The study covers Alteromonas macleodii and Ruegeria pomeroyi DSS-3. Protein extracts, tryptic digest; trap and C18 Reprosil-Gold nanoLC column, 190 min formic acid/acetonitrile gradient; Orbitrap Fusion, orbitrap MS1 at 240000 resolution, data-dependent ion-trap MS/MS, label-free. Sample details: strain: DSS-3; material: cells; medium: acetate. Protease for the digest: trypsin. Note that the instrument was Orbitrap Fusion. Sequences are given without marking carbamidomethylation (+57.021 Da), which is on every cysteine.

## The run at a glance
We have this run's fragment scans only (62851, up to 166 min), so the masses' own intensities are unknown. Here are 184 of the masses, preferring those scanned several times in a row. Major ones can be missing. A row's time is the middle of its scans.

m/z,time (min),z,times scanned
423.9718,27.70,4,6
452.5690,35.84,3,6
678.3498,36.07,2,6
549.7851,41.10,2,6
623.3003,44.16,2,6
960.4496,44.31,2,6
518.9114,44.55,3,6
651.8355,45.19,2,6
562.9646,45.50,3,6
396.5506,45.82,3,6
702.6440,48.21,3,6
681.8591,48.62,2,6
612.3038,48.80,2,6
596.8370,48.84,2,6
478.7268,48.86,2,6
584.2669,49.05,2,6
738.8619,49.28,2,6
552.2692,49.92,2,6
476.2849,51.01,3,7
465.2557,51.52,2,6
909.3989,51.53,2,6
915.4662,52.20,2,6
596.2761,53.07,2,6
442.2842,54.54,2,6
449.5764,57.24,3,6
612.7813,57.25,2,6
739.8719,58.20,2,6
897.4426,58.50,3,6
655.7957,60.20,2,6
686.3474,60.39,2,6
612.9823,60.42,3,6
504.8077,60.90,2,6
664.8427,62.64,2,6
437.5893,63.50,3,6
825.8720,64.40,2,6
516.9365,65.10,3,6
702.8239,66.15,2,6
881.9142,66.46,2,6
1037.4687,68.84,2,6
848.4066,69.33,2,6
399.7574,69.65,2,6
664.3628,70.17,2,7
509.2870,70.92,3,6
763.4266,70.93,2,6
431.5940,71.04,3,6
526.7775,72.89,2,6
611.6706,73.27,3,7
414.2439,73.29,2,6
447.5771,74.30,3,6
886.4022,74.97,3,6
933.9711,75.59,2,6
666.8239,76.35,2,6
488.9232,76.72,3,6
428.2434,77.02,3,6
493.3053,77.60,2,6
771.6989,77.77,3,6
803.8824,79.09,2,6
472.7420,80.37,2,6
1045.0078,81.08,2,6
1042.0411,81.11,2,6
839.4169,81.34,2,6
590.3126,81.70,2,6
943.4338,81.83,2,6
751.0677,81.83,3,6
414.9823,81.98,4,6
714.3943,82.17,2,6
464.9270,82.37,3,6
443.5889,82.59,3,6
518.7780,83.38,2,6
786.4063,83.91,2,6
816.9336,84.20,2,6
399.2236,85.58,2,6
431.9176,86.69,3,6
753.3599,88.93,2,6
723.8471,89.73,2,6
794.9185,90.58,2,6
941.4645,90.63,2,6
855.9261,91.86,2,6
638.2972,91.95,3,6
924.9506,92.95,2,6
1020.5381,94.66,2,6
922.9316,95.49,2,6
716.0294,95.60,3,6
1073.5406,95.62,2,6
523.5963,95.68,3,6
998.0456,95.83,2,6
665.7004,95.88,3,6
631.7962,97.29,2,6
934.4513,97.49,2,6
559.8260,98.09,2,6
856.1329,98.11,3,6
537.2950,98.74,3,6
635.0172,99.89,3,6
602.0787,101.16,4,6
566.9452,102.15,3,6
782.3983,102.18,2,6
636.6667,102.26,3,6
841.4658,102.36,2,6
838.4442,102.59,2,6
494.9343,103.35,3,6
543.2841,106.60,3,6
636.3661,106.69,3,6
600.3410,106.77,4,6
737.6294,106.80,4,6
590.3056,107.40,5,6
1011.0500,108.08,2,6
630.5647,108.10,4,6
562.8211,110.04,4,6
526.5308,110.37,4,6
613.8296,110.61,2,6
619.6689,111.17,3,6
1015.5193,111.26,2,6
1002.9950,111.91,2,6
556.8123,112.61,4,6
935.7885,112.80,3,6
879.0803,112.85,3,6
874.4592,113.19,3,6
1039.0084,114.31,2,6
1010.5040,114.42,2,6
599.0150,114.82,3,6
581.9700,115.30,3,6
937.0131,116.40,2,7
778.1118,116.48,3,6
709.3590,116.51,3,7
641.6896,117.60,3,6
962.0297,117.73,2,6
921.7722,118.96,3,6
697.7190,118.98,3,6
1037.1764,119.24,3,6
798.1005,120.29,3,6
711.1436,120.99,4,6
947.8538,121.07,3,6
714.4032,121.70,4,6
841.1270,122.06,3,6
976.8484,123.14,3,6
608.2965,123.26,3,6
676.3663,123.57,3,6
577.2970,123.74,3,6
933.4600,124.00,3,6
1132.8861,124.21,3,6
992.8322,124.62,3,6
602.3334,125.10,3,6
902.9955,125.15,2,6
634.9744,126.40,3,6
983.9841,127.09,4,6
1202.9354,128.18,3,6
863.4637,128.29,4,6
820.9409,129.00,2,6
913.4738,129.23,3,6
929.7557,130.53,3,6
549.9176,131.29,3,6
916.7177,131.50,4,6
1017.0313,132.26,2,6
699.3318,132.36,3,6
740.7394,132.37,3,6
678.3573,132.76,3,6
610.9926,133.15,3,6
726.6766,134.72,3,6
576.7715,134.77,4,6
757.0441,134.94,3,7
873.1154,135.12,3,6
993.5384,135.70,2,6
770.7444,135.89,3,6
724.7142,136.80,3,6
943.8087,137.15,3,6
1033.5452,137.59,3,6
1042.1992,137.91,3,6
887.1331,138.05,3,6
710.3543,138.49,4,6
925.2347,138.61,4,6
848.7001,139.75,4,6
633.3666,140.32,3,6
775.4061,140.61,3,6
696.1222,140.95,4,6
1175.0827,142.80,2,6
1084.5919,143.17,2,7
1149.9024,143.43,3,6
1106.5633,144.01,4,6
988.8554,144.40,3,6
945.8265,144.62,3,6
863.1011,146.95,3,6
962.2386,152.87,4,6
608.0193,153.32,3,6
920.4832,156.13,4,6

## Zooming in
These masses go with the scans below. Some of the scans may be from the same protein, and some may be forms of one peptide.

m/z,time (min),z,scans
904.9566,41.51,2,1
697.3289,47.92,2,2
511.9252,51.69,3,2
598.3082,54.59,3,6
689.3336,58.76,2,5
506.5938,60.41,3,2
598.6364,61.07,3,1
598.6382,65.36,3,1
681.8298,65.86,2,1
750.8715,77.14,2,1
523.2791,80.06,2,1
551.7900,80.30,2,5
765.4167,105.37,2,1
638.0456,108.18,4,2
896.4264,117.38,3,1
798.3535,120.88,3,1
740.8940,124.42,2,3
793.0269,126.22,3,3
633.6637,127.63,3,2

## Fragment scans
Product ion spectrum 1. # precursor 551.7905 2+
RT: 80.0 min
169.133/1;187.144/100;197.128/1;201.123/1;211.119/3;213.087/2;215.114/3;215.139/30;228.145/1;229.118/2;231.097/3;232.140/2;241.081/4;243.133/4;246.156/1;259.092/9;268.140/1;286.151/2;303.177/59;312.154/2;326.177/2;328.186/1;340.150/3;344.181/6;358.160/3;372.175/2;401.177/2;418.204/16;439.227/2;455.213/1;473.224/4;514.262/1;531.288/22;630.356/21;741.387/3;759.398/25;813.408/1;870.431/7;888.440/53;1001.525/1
Putative peptide: TLEEVLDARG (confidence 99%)
Protein: Crotonyl-CoA reductase (ccrA, Q5LXF6)
What each peak is: {"232.140": "y2", "303.177": "y3", "418.204": "y4", "531.288": "y5", "630.356": "y6", "759.398": "y7", "888.440": "y8", "1001.525": "y9", "215.139": "b2", "344.181": "b3", "473.224": "b4", "215.114": "y2-17", "286.151": "y3-17", "401.177": "y4-17", "514.262": "y5-17", "741.387": "y7-18", "870.431": "y8-18", "197.128": "b2-18", "455.213": "b4-18", "187.144": "a2", "201.123": "internal-EV-28", "228.145": "internal-AR", "229.118": "internal-EV", "231.097": "internal-EE-28", "241.081": "internal-EE-18", "243.133": "internal-LE", "259.092": "internal-EE", "328.186": "internal-VLD", "340.150": "internal-EEV-18", "358.160": "internal-EEV", "372.175": "internal-LEE"}

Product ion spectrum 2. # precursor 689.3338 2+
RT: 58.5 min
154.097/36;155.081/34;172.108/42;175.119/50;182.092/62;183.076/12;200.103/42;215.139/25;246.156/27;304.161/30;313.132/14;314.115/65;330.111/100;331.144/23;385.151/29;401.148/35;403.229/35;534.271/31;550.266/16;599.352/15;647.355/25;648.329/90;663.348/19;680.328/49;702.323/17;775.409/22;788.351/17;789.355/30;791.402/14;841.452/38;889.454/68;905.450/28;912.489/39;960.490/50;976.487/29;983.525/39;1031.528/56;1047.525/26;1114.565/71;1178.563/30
Putative peptide: QAMAANQLM[+15.9949]VER (confidence 50%); QAM[+15.9949]AANQLMVER (confidence 50%)
The site of the modification is ambiguous.
Protein: Crotonyl-CoA reductase (ccrA, Q5LXF6)
What each peak is, taking the likeliest candidate: {"175.119": "y1", "304.161": "y2", "403.229": "y3", "550.266": "y4", "663.348": "y5", "791.402": "y6", "905.450": "y7", "976.487": "y8", "1047.525": "y9", "1178.563": "y10", "200.103": "b2", "331.144": "b3", "599.352": "y5-64", "841.452": "y7-64", "912.489": "y8-64", "983.525": "y9-64", "1114.565": "y10-64", "182.092": "b2-18", "183.076": "b2-17", "313.132": "b3-18", "314.115": "b3-17", "385.151": "b4-17", "172.108": "a2", "680.328": "p-18^2"}

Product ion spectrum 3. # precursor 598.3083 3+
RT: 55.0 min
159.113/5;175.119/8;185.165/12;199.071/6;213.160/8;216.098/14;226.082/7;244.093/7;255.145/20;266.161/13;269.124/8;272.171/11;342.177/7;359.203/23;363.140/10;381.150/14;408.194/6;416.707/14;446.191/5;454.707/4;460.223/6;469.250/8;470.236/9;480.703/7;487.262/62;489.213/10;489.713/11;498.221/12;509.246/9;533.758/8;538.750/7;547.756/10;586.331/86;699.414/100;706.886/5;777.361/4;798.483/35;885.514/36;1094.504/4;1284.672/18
Putative peptide: NEHKPGNMSVLVQSPR (confidence 99%)
Protein: Crotonyl-CoA reductase (ccrA, Q5LXF6)
What each peak is: {"175.119": "y1", "272.171": "y2", "359.203": "y3", "487.262": "y4", "586.331": "y5", "699.414": "y6", "798.483": "y7", "885.514": "y8", "1284.672": "y12", "706.886": "y13^2", "244.093": "b2", "381.150": "b3", "509.246": "b4", "777.361": "b7", "454.707": "b8^2", "498.221": "b9^2", "1094.504": "b10", "547.756": "b10^2", "255.145": "y2-17", "342.177": "y3-17", "469.250": "y4-18", "470.236": "y4-17", "226.082": "b2-18", "363.140": "b3-18", "446.191": "b8-17^2", "489.213": "b9-18^2", "489.713": "b9-17^2", "538.750": "b10-18^2", "216.098": "a2", "185.165": "internal-VL-28", "213.160": "internal-VL", "266.161": "internal-HK", "269.124": "internal-PGN"}

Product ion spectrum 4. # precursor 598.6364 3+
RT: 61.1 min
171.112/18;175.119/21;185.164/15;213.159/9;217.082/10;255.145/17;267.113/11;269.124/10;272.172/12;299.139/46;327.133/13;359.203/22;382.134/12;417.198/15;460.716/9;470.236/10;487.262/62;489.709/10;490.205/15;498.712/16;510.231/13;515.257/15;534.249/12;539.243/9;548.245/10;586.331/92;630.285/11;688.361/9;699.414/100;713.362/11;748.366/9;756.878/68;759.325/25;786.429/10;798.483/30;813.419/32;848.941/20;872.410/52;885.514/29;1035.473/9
Against scan 3, this peptide measures about 0.98 Da heavier. The peaks in common include scan 3's y1, y2, y3, y4, y5, y6, y7 and y8. Moved by the same mass, divided by the ion's charge: that scan's b3 to 382.134, b4 to 510.231, b9^2 to 498.712, b10^2 to 548.245.
Putative peptide: N[+0.9840]EHKPGNMSVLVQSPR (confidence 95%)
Protein: Crotonyl-CoA reductase (ccrA, Q5LXF6)
What each peak is: {"175.119": "y1", "272.172": "y2", "359.203": "y3", "487.262": "y4", "586.331": "y5", "699.414": "y6", "798.483": "y7", "885.514": "y8", "382.134": "b3", "510.231": "b4", "498.712": "b9^2", "548.245": "b10^2", "255.145": "y2-17", "470.236": "y4-17", "489.709": "b9-18^2", "490.205": "b9-17^2", "539.243": "b10-18^2", "217.082": "a2", "185.164": "internal-VL-28", "213.159": "internal-VL", "269.124": "internal-PGN"}

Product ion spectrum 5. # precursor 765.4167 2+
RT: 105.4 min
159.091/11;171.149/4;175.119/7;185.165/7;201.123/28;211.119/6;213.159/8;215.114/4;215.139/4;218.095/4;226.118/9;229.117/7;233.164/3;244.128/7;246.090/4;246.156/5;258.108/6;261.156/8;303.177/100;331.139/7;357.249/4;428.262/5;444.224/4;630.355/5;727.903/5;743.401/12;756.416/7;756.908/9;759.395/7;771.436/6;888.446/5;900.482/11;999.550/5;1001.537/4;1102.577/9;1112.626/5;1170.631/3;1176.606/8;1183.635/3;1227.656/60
Against scan 1, this peptide measures about 427.25 Da heavier. Shared peaks include scan 1's y3, y6, y7, y8 and y9. Shifted by that mass: scan 1's b3 to 771.436 (b7 here), b4 to 900.482 (b8 here).
Putative peptide: TGLRTLEEVLDARG (confidence 99%)
Protein: Crotonyl-CoA reductase (ccrA, Q5LXF6)
What each peak is: {"303.177": "y3", "630.355": "y6", "759.395": "y7", "888.446": "y8", "1001.537": "y9", "1102.577": "y10", "428.262": "b4", "771.436": "b7", "900.482": "b8", "999.550": "b9", "1112.626": "b10", "1227.656": "b11", "727.903": "b13^2", "215.114": "y2-17", "756.416": "p-18^2", "756.908": "p-17^2", "185.165": "internal-VL-28", "201.123": "internal-EV-28", "213.159": "internal-VL", "215.139": "internal-TL", "229.117": "internal-EV"}

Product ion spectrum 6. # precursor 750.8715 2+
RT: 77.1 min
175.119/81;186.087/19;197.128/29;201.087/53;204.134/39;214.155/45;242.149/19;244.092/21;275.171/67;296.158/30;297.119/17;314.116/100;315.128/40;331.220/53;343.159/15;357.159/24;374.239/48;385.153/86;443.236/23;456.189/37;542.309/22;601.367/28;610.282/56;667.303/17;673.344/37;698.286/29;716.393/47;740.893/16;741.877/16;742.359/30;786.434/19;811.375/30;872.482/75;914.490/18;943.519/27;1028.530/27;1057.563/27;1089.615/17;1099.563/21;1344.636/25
Putative peptide: [-17.0265]-QAMAANQLMVERR (confidence 99%)
Protein: Crotonyl-CoA reductase (ccrA, Q5LXF6)
What each peak is: {"175.119": "y1", "331.220": "y2", "314.116": "b3", "385.153": "b4", "456.189": "b5", "698.286": "b7", "811.375": "b8", "443.236": "y3-17", "542.309": "y4-17", "673.344": "y5-17", "786.434": "y6-17", "914.490": "y7-17", "1028.530": "y8-17", "1099.563": "y9-17", "357.159": "a4", "742.359": "p-17^2", "186.087": "internal-AN"}
Likely also present: QIAENAGVDGAVVAGK, 2+, precursor 749.90. Ions: y2 204.134, b2 242.149, y3 275.171, y4 374.239, y7 601.367, y8 716.393, y10 872.482, y11 943.519, y12 1057.563

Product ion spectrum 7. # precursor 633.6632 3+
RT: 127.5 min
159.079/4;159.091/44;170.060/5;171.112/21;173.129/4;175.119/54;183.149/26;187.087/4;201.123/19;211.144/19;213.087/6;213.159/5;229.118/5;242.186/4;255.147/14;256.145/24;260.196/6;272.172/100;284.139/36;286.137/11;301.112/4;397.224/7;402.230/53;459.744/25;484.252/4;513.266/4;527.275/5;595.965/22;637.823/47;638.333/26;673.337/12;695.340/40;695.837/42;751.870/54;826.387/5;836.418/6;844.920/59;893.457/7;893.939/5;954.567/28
Putative peptide: LPWLDLQDDLPRFDR (confidence 99%)
Protein: CENP-V/GFA domain-containing protein (SPO2933, Q5LPB5)
What each peak is: {"175.119": "y1", "402.230": "y6^2", "459.744": "y7^2", "637.823": "y10^2", "695.340": "y11^2", "844.920": "y13^2", "893.457": "y14^2", "595.965": "y14^3", "211.144": "b2", "397.224": "b3", "673.337": "y5-17", "836.418": "y13-17^2", "183.149": "a2", "201.123": "internal-LD-28", "229.118": "internal-LD", "256.145": "internal-PW-28", "284.139": "internal-PW", "159.091": "Imm-W", "695.837": "y11^2 13C"}

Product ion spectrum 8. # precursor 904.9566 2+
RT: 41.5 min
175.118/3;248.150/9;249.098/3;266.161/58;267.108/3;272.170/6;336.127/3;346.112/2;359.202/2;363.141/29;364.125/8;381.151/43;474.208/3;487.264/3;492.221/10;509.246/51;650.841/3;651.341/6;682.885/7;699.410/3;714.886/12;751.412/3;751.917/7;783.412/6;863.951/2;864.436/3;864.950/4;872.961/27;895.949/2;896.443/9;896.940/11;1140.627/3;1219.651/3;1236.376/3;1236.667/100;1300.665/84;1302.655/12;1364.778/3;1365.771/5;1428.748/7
Compared with scan 3, the neutral mass is about 16.00 Da heavier. The peaks in common include scan 3's b3, b4, y1, y2, y3, y4 and y6. Moved by the same mass, divided by the ion's charge: that scan's y12 to 1300.665, y13^2 to 714.886.
Putative peptide: NEHKPGNM[+15.9949]SVLVQSPR (confidence 99%)
Protein: Crotonyl-CoA reductase (ccrA, Q5LXF6)
What each peak is: {"175.118": "y1", "272.170": "y2", "359.202": "y3", "487.264": "y4", "699.410": "y6", "1300.665": "y12", "650.841": "y12^2", "1428.748": "y13", "714.886": "y13^2", "783.412": "y14^2", "381.151": "b3", "509.246": "b4", "1236.667": "y12-64", "682.885": "y13-64^2", "751.412": "y14-64^2", "363.141": "b3-18", "364.125": "b3-17", "492.221": "b4-17", "872.961": "p-64^2", "895.949": "p-18^2", "896.443": "p-17^2", "249.098": "internal-EH-18", "266.161": "internal-HK", "267.108": "internal-EH", "896.940": "p-17^2 13C"}

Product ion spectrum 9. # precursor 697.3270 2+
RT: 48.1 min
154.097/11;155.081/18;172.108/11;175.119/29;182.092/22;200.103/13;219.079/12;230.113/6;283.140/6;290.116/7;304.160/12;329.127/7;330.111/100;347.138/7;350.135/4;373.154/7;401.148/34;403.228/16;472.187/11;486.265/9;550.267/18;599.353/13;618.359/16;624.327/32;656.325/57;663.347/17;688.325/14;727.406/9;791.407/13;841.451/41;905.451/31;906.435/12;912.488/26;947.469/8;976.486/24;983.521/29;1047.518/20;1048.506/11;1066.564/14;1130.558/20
Putative peptide: QAM[+15.9949]AANQLM[+15.9949]VER (confidence 90%)
Protein: Crotonyl-CoA reductase (ccrA, Q5LXF6)
What each peak is: {"175.119": "y1", "304.160": "y2", "403.228": "y3", "550.267": "y4", "663.347": "y5", "791.407": "y6", "905.451": "y7", "976.486": "y8", "1047.518": "y9", "200.103": "b2", "347.138": "b3", "486.265": "y4-64", "599.353": "y5-64", "727.406": "y6-64", "841.451": "y7-64", "912.488": "y8-64", "983.521": "y9-64", "1130.558": "y10-64", "182.092": "b2-18", "283.140": "b3-64", "329.127": "b3-18", "330.111": "b3-17", "401.148": "b4-17", "472.187": "b5-17", "172.108": "a2", "688.325": "p-18^2", "219.079": "internal-AM[+15.9949]", "290.116": "internal-AM[+15.9949]A"}

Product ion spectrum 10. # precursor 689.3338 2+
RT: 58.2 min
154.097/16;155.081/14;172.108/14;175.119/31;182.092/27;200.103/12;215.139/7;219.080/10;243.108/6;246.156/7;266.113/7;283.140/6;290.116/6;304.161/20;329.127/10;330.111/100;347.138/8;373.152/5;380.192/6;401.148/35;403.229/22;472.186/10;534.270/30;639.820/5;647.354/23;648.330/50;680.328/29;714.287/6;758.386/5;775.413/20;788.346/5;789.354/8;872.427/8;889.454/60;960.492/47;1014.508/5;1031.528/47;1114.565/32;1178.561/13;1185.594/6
Compared with scan 9, the neutral mass is about 15.99 Da lighter. Shared peaks include scan 9's b2, b3, y1, y2 and y3. Moved by the same mass: scan 9's y4 to 534.270, y5 to 647.354, y6 to 775.413, y7 to 889.454, y8 to 960.492.
Putative peptide: QAM[+15.9949]AANQLMVER (confidence 99%)
Protein: Crotonyl-CoA reductase (ccrA, Q5LXF6)
What each peak is: {"175.119": "y1", "304.161": "y2", "403.229": "y3", "534.270": "y4", "647.354": "y5", "775.413": "y6", "889.454": "y7", "960.492": "y8", "1031.528": "y9", "1178.561": "y10", "200.103": "b2", "347.138": "b3", "758.386": "y6-17", "872.427": "y7-17", "1014.508": "y9-17", "1114.565": "y10-64", "182.092": "b2-18", "283.140": "b3-64", "329.127": "b3-18", "330.111": "b3-17", "401.148": "b4-17", "472.186": "b5-17", "714.287": "b7-17", "172.108": "a2", "680.328": "p-18^2", "219.080": "internal-AM[+15.9949]", "243.108": "internal-NQ", "290.116": "internal-AM[+15.9949]A"}

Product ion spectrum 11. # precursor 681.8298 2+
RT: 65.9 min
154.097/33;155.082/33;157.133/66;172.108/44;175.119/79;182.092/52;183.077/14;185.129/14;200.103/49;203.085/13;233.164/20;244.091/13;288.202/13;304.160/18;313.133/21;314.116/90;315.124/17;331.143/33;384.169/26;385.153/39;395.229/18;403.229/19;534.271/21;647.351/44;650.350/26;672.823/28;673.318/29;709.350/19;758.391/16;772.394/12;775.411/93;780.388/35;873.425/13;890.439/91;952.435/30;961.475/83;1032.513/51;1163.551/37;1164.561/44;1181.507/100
Relative to scan 10, the neutral mass is about 15.01 Da lighter. Recurring here: that scan's b2, y1, y2, y3, y4, y5 and y6. Moved by the same mass: scan 10's y10 to 1163.551.
Putative peptide: QAMAAN[+0.9840]QLMVER (confidence 99%)
Protein: Crotonyl-CoA reductase (ccrA, Q5LXF6)
What each peak is: {"175.119": "y1", "304.160": "y2", "403.229": "y3", "534.271": "y4", "647.351": "y5", "775.411": "y6", "890.439": "y7", "961.475": "y8", "1032.513": "y9", "1163.551": "y10", "200.103": "b2", "331.143": "b3", "758.391": "y6-17", "182.092": "b2-18", "183.077": "b2-17", "313.133": "b3-18", "314.116": "b3-17", "384.169": "b4-18", "385.153": "b4-17", "172.108": "a2", "672.823": "p-18^2", "673.318": "p-17^2", "203.085": "internal-AM", "244.091": "internal-N[+0.9840]Q", "1164.561": "y10 13C"}

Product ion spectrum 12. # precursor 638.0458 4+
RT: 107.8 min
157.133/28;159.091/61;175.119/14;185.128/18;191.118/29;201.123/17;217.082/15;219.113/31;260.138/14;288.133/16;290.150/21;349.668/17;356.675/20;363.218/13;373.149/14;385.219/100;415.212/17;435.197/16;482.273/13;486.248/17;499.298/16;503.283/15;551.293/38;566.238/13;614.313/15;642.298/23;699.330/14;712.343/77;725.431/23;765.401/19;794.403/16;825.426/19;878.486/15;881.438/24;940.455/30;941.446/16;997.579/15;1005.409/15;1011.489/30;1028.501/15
Putative peptide: RLDPCM[+15.9949]SEVFTWADLPEAHMK (confidence 99%)
Protein: Crotonyl-CoA reductase (ccrA, Q5LXF6)
What each peak is: {"415.212": "y3", "486.248": "y4", "712.343": "y6", "356.675": "y6^2", "825.426": "y7", "940.455": "y8", "1011.489": "y9", "385.219": "b3", "482.273": "b4", "642.298": "b5", "1005.409": "b8", "217.082": "internal-SE", "260.138": "internal-TW-28", "288.133": "internal-TW", "373.149": "internal-WAD", "435.197": "internal-PEAH", "566.238": "internal-PEAHM", "159.091": "Imm-W"}

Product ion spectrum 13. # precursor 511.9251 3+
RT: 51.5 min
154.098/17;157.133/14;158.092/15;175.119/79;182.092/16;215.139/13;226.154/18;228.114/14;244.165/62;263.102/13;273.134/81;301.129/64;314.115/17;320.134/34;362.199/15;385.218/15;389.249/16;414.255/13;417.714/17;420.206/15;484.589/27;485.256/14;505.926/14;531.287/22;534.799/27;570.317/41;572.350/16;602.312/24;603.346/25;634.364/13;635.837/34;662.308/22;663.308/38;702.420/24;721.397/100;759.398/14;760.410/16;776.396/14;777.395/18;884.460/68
Putative peptide: QAMAANQLM[+15.9949]VERR (confidence 90%)
Protein: Crotonyl-CoA reductase (ccrA, Q5LXF6)
What each peak is: {"175.119": "y1", "531.287": "y8^2", "602.312": "y10^2", "158.092": "y1-17", "570.317": "y10-64^2", "182.092": "b2-18", "314.115": "b3-17", "505.926": "p-18^3"}

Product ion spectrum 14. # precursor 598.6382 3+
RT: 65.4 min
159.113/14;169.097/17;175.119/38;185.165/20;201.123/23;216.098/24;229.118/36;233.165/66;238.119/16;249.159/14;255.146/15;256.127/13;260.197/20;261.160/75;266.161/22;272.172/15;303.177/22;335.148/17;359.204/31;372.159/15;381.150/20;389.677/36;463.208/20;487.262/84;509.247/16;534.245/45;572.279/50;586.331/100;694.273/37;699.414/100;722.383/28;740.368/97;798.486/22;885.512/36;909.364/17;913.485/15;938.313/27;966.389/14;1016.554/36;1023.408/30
Same precursor as scan 4, but 4 min later. A modification may sit on another residue here, which would move the fragments between the two sites. Recurring here: scan 4's y1, y2, y3, y4, y5, y6, y7 and y8.
Putative peptide: NEHKPGN[+0.9840]MSVLVQSPR (confidence 95%)
Protein: Crotonyl-CoA reductase (ccrA, Q5LXF6)
What each peak is: {"175.119": "y1", "272.172": "y2", "359.204": "y3", "487.262": "y4", "586.331": "y5", "699.414": "y6", "798.486": "y7", "885.512": "y8", "1016.554": "y9", "381.150": "b3", "509.247": "b4", "389.677": "b7^2", "255.146": "y2-17", "216.098": "a2", "266.161": "internal-HK"}

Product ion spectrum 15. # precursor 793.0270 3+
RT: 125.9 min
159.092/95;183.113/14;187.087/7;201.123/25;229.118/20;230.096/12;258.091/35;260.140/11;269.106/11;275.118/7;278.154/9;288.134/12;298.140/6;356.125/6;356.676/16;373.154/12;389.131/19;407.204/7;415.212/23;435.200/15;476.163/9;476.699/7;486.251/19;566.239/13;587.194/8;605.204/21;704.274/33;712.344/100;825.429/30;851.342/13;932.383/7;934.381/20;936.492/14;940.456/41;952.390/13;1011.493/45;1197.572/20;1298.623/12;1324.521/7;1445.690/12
Against scan 12, the neutral mass is about 172.09 Da lighter. Recurring here: that scan's y3, y4, y6, y6^2, y7, y8 and y9.
Putative peptide: LDPCMSEVFTWADLPEAHMK (confidence 99%)
Protein: Crotonyl-CoA reductase (ccrA, Q5LXF6)
What each peak is: {"278.154": "y2", "415.212": "y3", "486.251": "y4", "712.344": "y6", "356.676": "y6^2", "825.429": "y7", "940.456": "y8", "1011.493": "y9", "1197.572": "y10", "1298.623": "y11", "1445.690": "y12", "229.118": "b2", "704.274": "b6", "932.383": "b8", "201.123": "a2", "230.096": "internal-PC-28", "258.091": "internal-PC", "260.140": "internal-TW-28", "269.106": "internal-HM", "288.134": "internal-TW", "298.140": "internal-PEA", "389.131": "internal-PCM", "435.200": "internal-FTW", "476.163": "internal-PCMS", "566.239": "internal-PEAHM", "605.204": "internal-PCMSE", "159.092": "Imm-W"}

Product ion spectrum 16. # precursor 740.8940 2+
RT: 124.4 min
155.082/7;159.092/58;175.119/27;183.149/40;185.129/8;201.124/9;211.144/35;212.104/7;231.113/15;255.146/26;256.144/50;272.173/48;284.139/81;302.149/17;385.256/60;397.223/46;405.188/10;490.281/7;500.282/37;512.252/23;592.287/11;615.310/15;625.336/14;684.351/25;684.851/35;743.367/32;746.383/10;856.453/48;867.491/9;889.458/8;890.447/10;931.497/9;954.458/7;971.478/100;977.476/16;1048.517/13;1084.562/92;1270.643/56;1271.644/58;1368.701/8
Relative to scan 7, the neutral mass is about 418.19 Da lighter. Recurring here: scan 7's b2, b3 and y1. Moved by the same mass, divided by the ion's charge: scan 7's y14^2 to 684.351 (y11^2 here).
Putative peptide: LPWLDLQDDLPR (confidence 99%)
Protein: CENP-V/GFA domain-containing protein (SPO2933, Q5LPB5)
What each peak is: {"175.119": "y1", "272.173": "y2", "385.256": "y3", "500.282": "y4", "615.310": "y5", "743.367": "y6", "856.453": "y7", "971.478": "y8", "1084.562": "y9", "1270.643": "y10", "684.351": "y11^2", "211.144": "b2", "397.223": "b3", "625.336": "b5", "255.146": "y2-17", "954.458": "y8-17", "183.149": "a2", "256.144": "internal-PW-28", "284.139": "internal-PW", "512.252": "internal-PWLD", "159.092": "Imm-W", "684.851": "y11^2 13C", "1271.644": "y10 13C"}

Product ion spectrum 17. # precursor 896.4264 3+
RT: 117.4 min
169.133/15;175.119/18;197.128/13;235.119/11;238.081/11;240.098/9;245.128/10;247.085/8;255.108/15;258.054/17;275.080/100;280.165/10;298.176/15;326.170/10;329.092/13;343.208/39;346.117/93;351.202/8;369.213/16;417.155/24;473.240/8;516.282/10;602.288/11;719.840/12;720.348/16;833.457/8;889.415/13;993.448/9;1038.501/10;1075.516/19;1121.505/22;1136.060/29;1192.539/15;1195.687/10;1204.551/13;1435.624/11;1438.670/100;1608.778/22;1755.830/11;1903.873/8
Putative peptide: NCAAPVTAFFGLPHESVTWSGDAPR (confidence 99%)
Protein: CENP-V/GFA domain-containing protein (SPO2933, Q5LPB5)
What each peak is: {"175.119": "y1", "343.208": "y3", "602.288": "y6", "889.415": "y8", "1075.516": "y10", "1204.551": "y11", "1438.670": "y13", "719.840": "y13^2", "1608.778": "y15", "1755.830": "y16", "1136.060": "y21^2", "275.080": "b2", "346.117": "b3", "417.155": "b4", "258.054": "b2-17", "329.092": "b3-17", "247.085": "a2", "169.133": "internal-PV-28", "197.128": "internal-PV", "235.119": "internal-PH", "280.165": "internal-PVT-18", "298.176": "internal-PVT", "369.213": "internal-APVT", "516.282": "internal-PVTAF", "720.348": "y13^2 13C"}

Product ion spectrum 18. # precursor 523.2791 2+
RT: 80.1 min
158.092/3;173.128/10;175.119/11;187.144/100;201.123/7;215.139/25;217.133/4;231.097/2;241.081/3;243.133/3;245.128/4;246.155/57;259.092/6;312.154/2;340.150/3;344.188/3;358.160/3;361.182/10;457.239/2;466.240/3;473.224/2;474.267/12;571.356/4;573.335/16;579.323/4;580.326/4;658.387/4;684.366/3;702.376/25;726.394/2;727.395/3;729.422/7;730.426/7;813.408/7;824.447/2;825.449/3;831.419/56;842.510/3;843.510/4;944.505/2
Against scan 1, this peptide measures about 57.02 Da lighter. Recurring here: that scan's b2 and b4. Shifted by that mass: that scan's y2 to 175.119 (y1 here), y3 to 246.155 (y2 here), y4 to 361.182 (y3 here), y5 to 474.267 (y4 here), y6 to 573.335 (y5 here).
Putative peptide: TLEEVLDAR (confidence 99%)
Protein: Crotonyl-CoA reductase (ccrA, Q5LXF6)
What each peak is: {"175.119": "y1", "246.155": "y2", "361.182": "y3", "474.267": "y4", "573.335": "y5", "702.376": "y6", "831.419": "y7", "944.505": "y8", "215.139": "b2", "473.224": "b4", "158.092": "y1-17", "457.239": "y4-17", "684.366": "y6-18", "813.408": "y7-18", "187.144": "a2", "231.097": "internal-EE-28", "241.081": "internal-EE-18", "243.133": "internal-LE", "259.092": "internal-EE", "340.150": "internal-EEV-18", "358.160": "internal-EEV"}
Likely also present: SLIASPLVSR, 2+, precursor 521.82. Ions: b2 201.123, y5 571.356, y6 658.387, y7 729.422, y8 842.510

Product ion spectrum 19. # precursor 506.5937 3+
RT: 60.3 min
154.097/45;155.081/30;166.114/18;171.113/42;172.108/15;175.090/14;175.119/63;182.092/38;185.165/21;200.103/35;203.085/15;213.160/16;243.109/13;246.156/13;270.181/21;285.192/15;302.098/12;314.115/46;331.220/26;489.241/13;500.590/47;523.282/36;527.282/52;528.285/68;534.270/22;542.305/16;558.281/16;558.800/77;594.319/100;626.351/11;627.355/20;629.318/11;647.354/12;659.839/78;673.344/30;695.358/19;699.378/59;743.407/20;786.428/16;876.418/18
Relative to scan 13, this peptide measures about 15.99 Da lighter. Shared peaks include that scan's y1. Shifted by that mass, divided by the ion's charge: scan 13's y8^2 to 523.282, y10^2 to 594.319.
Putative peptide: QAMAANQLMVERR (confidence 99%)
Protein: Crotonyl-CoA reductase (ccrA, Q5LXF6)
What each peak is: {"175.119": "y1", "331.220": "y2", "166.114": "y2^2", "523.282": "y8^2", "558.800": "y9^2", "594.319": "y10^2", "659.839": "y11^2", "695.358": "y12^2", "200.103": "b2", "542.305": "y4-17", "673.344": "y5-17", "786.428": "y6-17", "182.092": "b2-18", "314.115": "b3-17", "172.108": "a2", "500.590": "p-18^3", "175.090": "internal-AM-28", "203.085": "internal-AM", "243.109": "internal-NQ"}

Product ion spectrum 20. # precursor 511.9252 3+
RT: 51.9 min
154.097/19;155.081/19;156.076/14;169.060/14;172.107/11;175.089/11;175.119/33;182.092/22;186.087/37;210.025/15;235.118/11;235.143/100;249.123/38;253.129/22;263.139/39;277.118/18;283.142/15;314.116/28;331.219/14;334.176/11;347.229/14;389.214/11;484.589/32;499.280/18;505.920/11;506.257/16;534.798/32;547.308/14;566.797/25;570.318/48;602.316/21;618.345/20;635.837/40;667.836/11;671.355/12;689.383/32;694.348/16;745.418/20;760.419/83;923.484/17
Compared with scan 19, the neutral mass is about 15.99 Da heavier. The peaks in common include scan 19's y1 and y2. Moved by the same mass, divided by the ion's charge: that scan's y9^2 to 566.797, y10^2 to 602.316, y11^2 to 667.836.
Putative peptide: QAMAANQLM[+15.9949]VERR (confidence 90%)
Protein: Crotonyl-CoA reductase (ccrA, Q5LXF6)
What each peak is: {"175.119": "y1", "331.219": "y2", "566.797": "y9^2", "602.316": "y10^2", "667.836": "y11^2", "534.798": "y9-64^2", "570.318": "y10-64^2", "635.837": "y11-64^2", "694.348": "y12-18^2", "182.092": "b2-18", "314.116": "b3-17", "172.107": "a2", "505.920": "p-18^3", "506.257": "p-18^3 13C"}

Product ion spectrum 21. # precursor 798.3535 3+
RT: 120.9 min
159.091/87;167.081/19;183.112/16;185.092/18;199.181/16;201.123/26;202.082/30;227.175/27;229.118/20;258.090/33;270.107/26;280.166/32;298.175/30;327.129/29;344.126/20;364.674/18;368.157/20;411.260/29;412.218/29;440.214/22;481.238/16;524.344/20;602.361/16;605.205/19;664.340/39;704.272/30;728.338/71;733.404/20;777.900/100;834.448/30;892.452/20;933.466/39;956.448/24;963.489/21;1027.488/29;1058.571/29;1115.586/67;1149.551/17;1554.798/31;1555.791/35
Compared with scan 15, this peptide measures about 15.98 Da heavier. Shared peaks include that scan's b2 and b6. Moved by the same mass, divided by the ion's charge: scan 15's y6 to 728.338, y6^2 to 364.674, y8 to 956.448, y9 to 1027.488.
Putative peptide: LDPCMSEVFTWADLPEAHM[+15.9949]K (confidence 90%)
Protein: Crotonyl-CoA reductase (ccrA, Q5LXF6)
What each peak is: {"728.338": "y6", "364.674": "y6^2", "956.448": "y8", "1027.488": "y9", "229.118": "b2", "704.272": "b6", "664.340": "y6-64", "892.452": "y8-64", "963.489": "y9-64", "201.123": "a2", "298.175": "a3", "605.205": "internal-PCMSE", "159.091": "Imm-W"}
Likely also present: SNPSLLILPGDGIGPEVMAEVRK, 3+, precursor 798.10. Ions: b2 202.082, y5 602.361, y6 733.404, y9 1058.571, y10 1115.586, y15 1554.798

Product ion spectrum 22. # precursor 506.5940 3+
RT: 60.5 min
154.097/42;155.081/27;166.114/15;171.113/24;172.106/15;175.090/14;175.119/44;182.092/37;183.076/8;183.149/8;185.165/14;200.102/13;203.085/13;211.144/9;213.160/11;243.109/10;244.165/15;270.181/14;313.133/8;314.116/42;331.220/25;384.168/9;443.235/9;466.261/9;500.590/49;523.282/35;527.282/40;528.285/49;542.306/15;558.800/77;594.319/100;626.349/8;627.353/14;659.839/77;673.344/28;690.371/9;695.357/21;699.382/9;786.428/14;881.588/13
Same precursor as scan 19 and at about the same time. Shared peaks include scan 19's y1, y2, y2^2, y8^2, y9^2, y10^2, y11^2 and y12^2.
Putative peptide: QAMAANQLMVERR (confidence 99%)
Protein: Crotonyl-CoA reductase (ccrA, Q5LXF6)
What each peak is: {"175.119": "y1", "331.220": "y2", "166.114": "y2^2", "690.371": "y5", "466.261": "y7^2", "523.282": "y8^2", "558.800": "y9^2", "594.319": "y10^2", "659.839": "y11^2", "695.357": "y12^2", "200.102": "b2", "443.235": "y3-17", "542.306": "y4-17", "673.344": "y5-17", "786.428": "y6-17", "182.092": "b2-18", "183.076": "b2-17", "313.133": "b3-18", "314.116": "b3-17", "384.168": "b4-18", "172.106": "a2", "500.590": "p-18^3", "175.090": "internal-AM-28", "203.085": "internal-AM", "243.109": "internal-NQ"}

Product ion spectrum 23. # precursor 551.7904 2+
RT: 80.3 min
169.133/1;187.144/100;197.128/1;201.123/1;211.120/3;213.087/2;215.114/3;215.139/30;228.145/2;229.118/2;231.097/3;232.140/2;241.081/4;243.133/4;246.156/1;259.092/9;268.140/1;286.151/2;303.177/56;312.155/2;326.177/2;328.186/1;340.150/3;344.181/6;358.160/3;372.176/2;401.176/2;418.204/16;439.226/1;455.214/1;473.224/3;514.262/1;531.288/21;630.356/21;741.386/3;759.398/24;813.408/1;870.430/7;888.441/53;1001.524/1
The same precursor as scan 1 and at about the same time. The peaks in common include scan 1's y2, y3, y4, y5, y6, y7, y8 and y9.
Putative peptide: TLEEVLDARG (confidence 99%)
Protein: Crotonyl-CoA reductase (ccrA, Q5LXF6)
What each peak is: {"232.140": "y2", "303.177": "y3", "418.204": "y4", "531.288": "y5", "630.356": "y6", "759.398": "y7", "888.441": "y8", "1001.524": "y9", "215.139": "b2", "344.181": "b3", "473.224": "b4", "215.114": "y2-17", "286.151": "y3-17", "401.176": "y4-17", "514.262": "y5-17", "741.386": "y7-18", "870.430": "y8-18", "197.128": "b2-18", "455.214": "b4-18", "187.144": "a2", "201.123": "internal-EV-28", "228.145": "internal-AR", "229.118": "internal-EV", "231.097": "internal-EE-28", "241.081": "internal-EE-18", "243.133": "internal-LE", "259.092": "internal-EE", "328.186": "internal-VLD", "340.150": "internal-EEV-18", "358.160": "internal-EEV", "372.176": "internal-LEE"}

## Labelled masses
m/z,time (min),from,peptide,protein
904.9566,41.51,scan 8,NEHKPGNM[+15.9949]SVLVQSPR,ccrA
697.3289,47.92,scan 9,QAM[+15.9949]AANQLM[+15.9949]VER,ccrA
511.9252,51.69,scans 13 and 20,QAMAANQLM[+15.9949]VERR,ccrA
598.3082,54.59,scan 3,NEHKPGNMSVLVQSPR,ccrA
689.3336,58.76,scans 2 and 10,QAM[+15.9949]AANQLMVER,ccrA
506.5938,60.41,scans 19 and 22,QAMAANQLMVERR,ccrA
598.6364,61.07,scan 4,N[+0.9840]EHKPGNMSVLVQSPR,ccrA
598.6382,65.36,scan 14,NEHKPGN[+0.9840]MSVLVQSPR,ccrA
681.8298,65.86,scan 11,QAMAAN[+0.9840]QLMVER,ccrA
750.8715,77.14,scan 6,[-17.0265]-QAMAANQLMVERR,ccrA
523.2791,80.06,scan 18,TLEEVLDAR,ccrA
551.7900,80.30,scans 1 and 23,TLEEVLDARG,ccrA
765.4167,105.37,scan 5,TGLRTLEEVLDARG,ccrA
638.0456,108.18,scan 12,RLDPCM[+15.9949]SEVFTWADLPEAHMK,ccrA
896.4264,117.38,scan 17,NCAAPVTAFFGLPHESVTWSGDAPR,CENP-V/GFA domain-containing protein (Q5LPB5)
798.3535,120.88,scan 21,LDPCMSEVFTWADLPEAHM[+15.9949]K,ccrA
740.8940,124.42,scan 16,LPWLDLQDDLPR,CENP-V/GFA domain-containing protein (Q5LPB5)
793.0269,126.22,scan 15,LDPCMSEVFTWADLPEAHMK,ccrA
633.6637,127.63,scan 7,LPWLDLQDDLPRFDR,CENP-V/GFA domain-containing protein (Q5LPB5)

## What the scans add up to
- Scans 1, 2, 3, 4, 5, 6, 8, 9, 10, 11, 12, 13, 14, 15, 18, 19, 20, 21, 22 and 23: 8 peptides of Crotonyl-CoA reductase (ccrA, Q5LXF6). These scans cover residues 363-395 and 399-428 of its 428 residues.
- Scans 7, 16 and 17: 3 peptides of CENP-V/GFA domain-containing protein (SPO2933, Q5LPB5). These scans cover residues 32-56 and 112-126 of its 129 residues.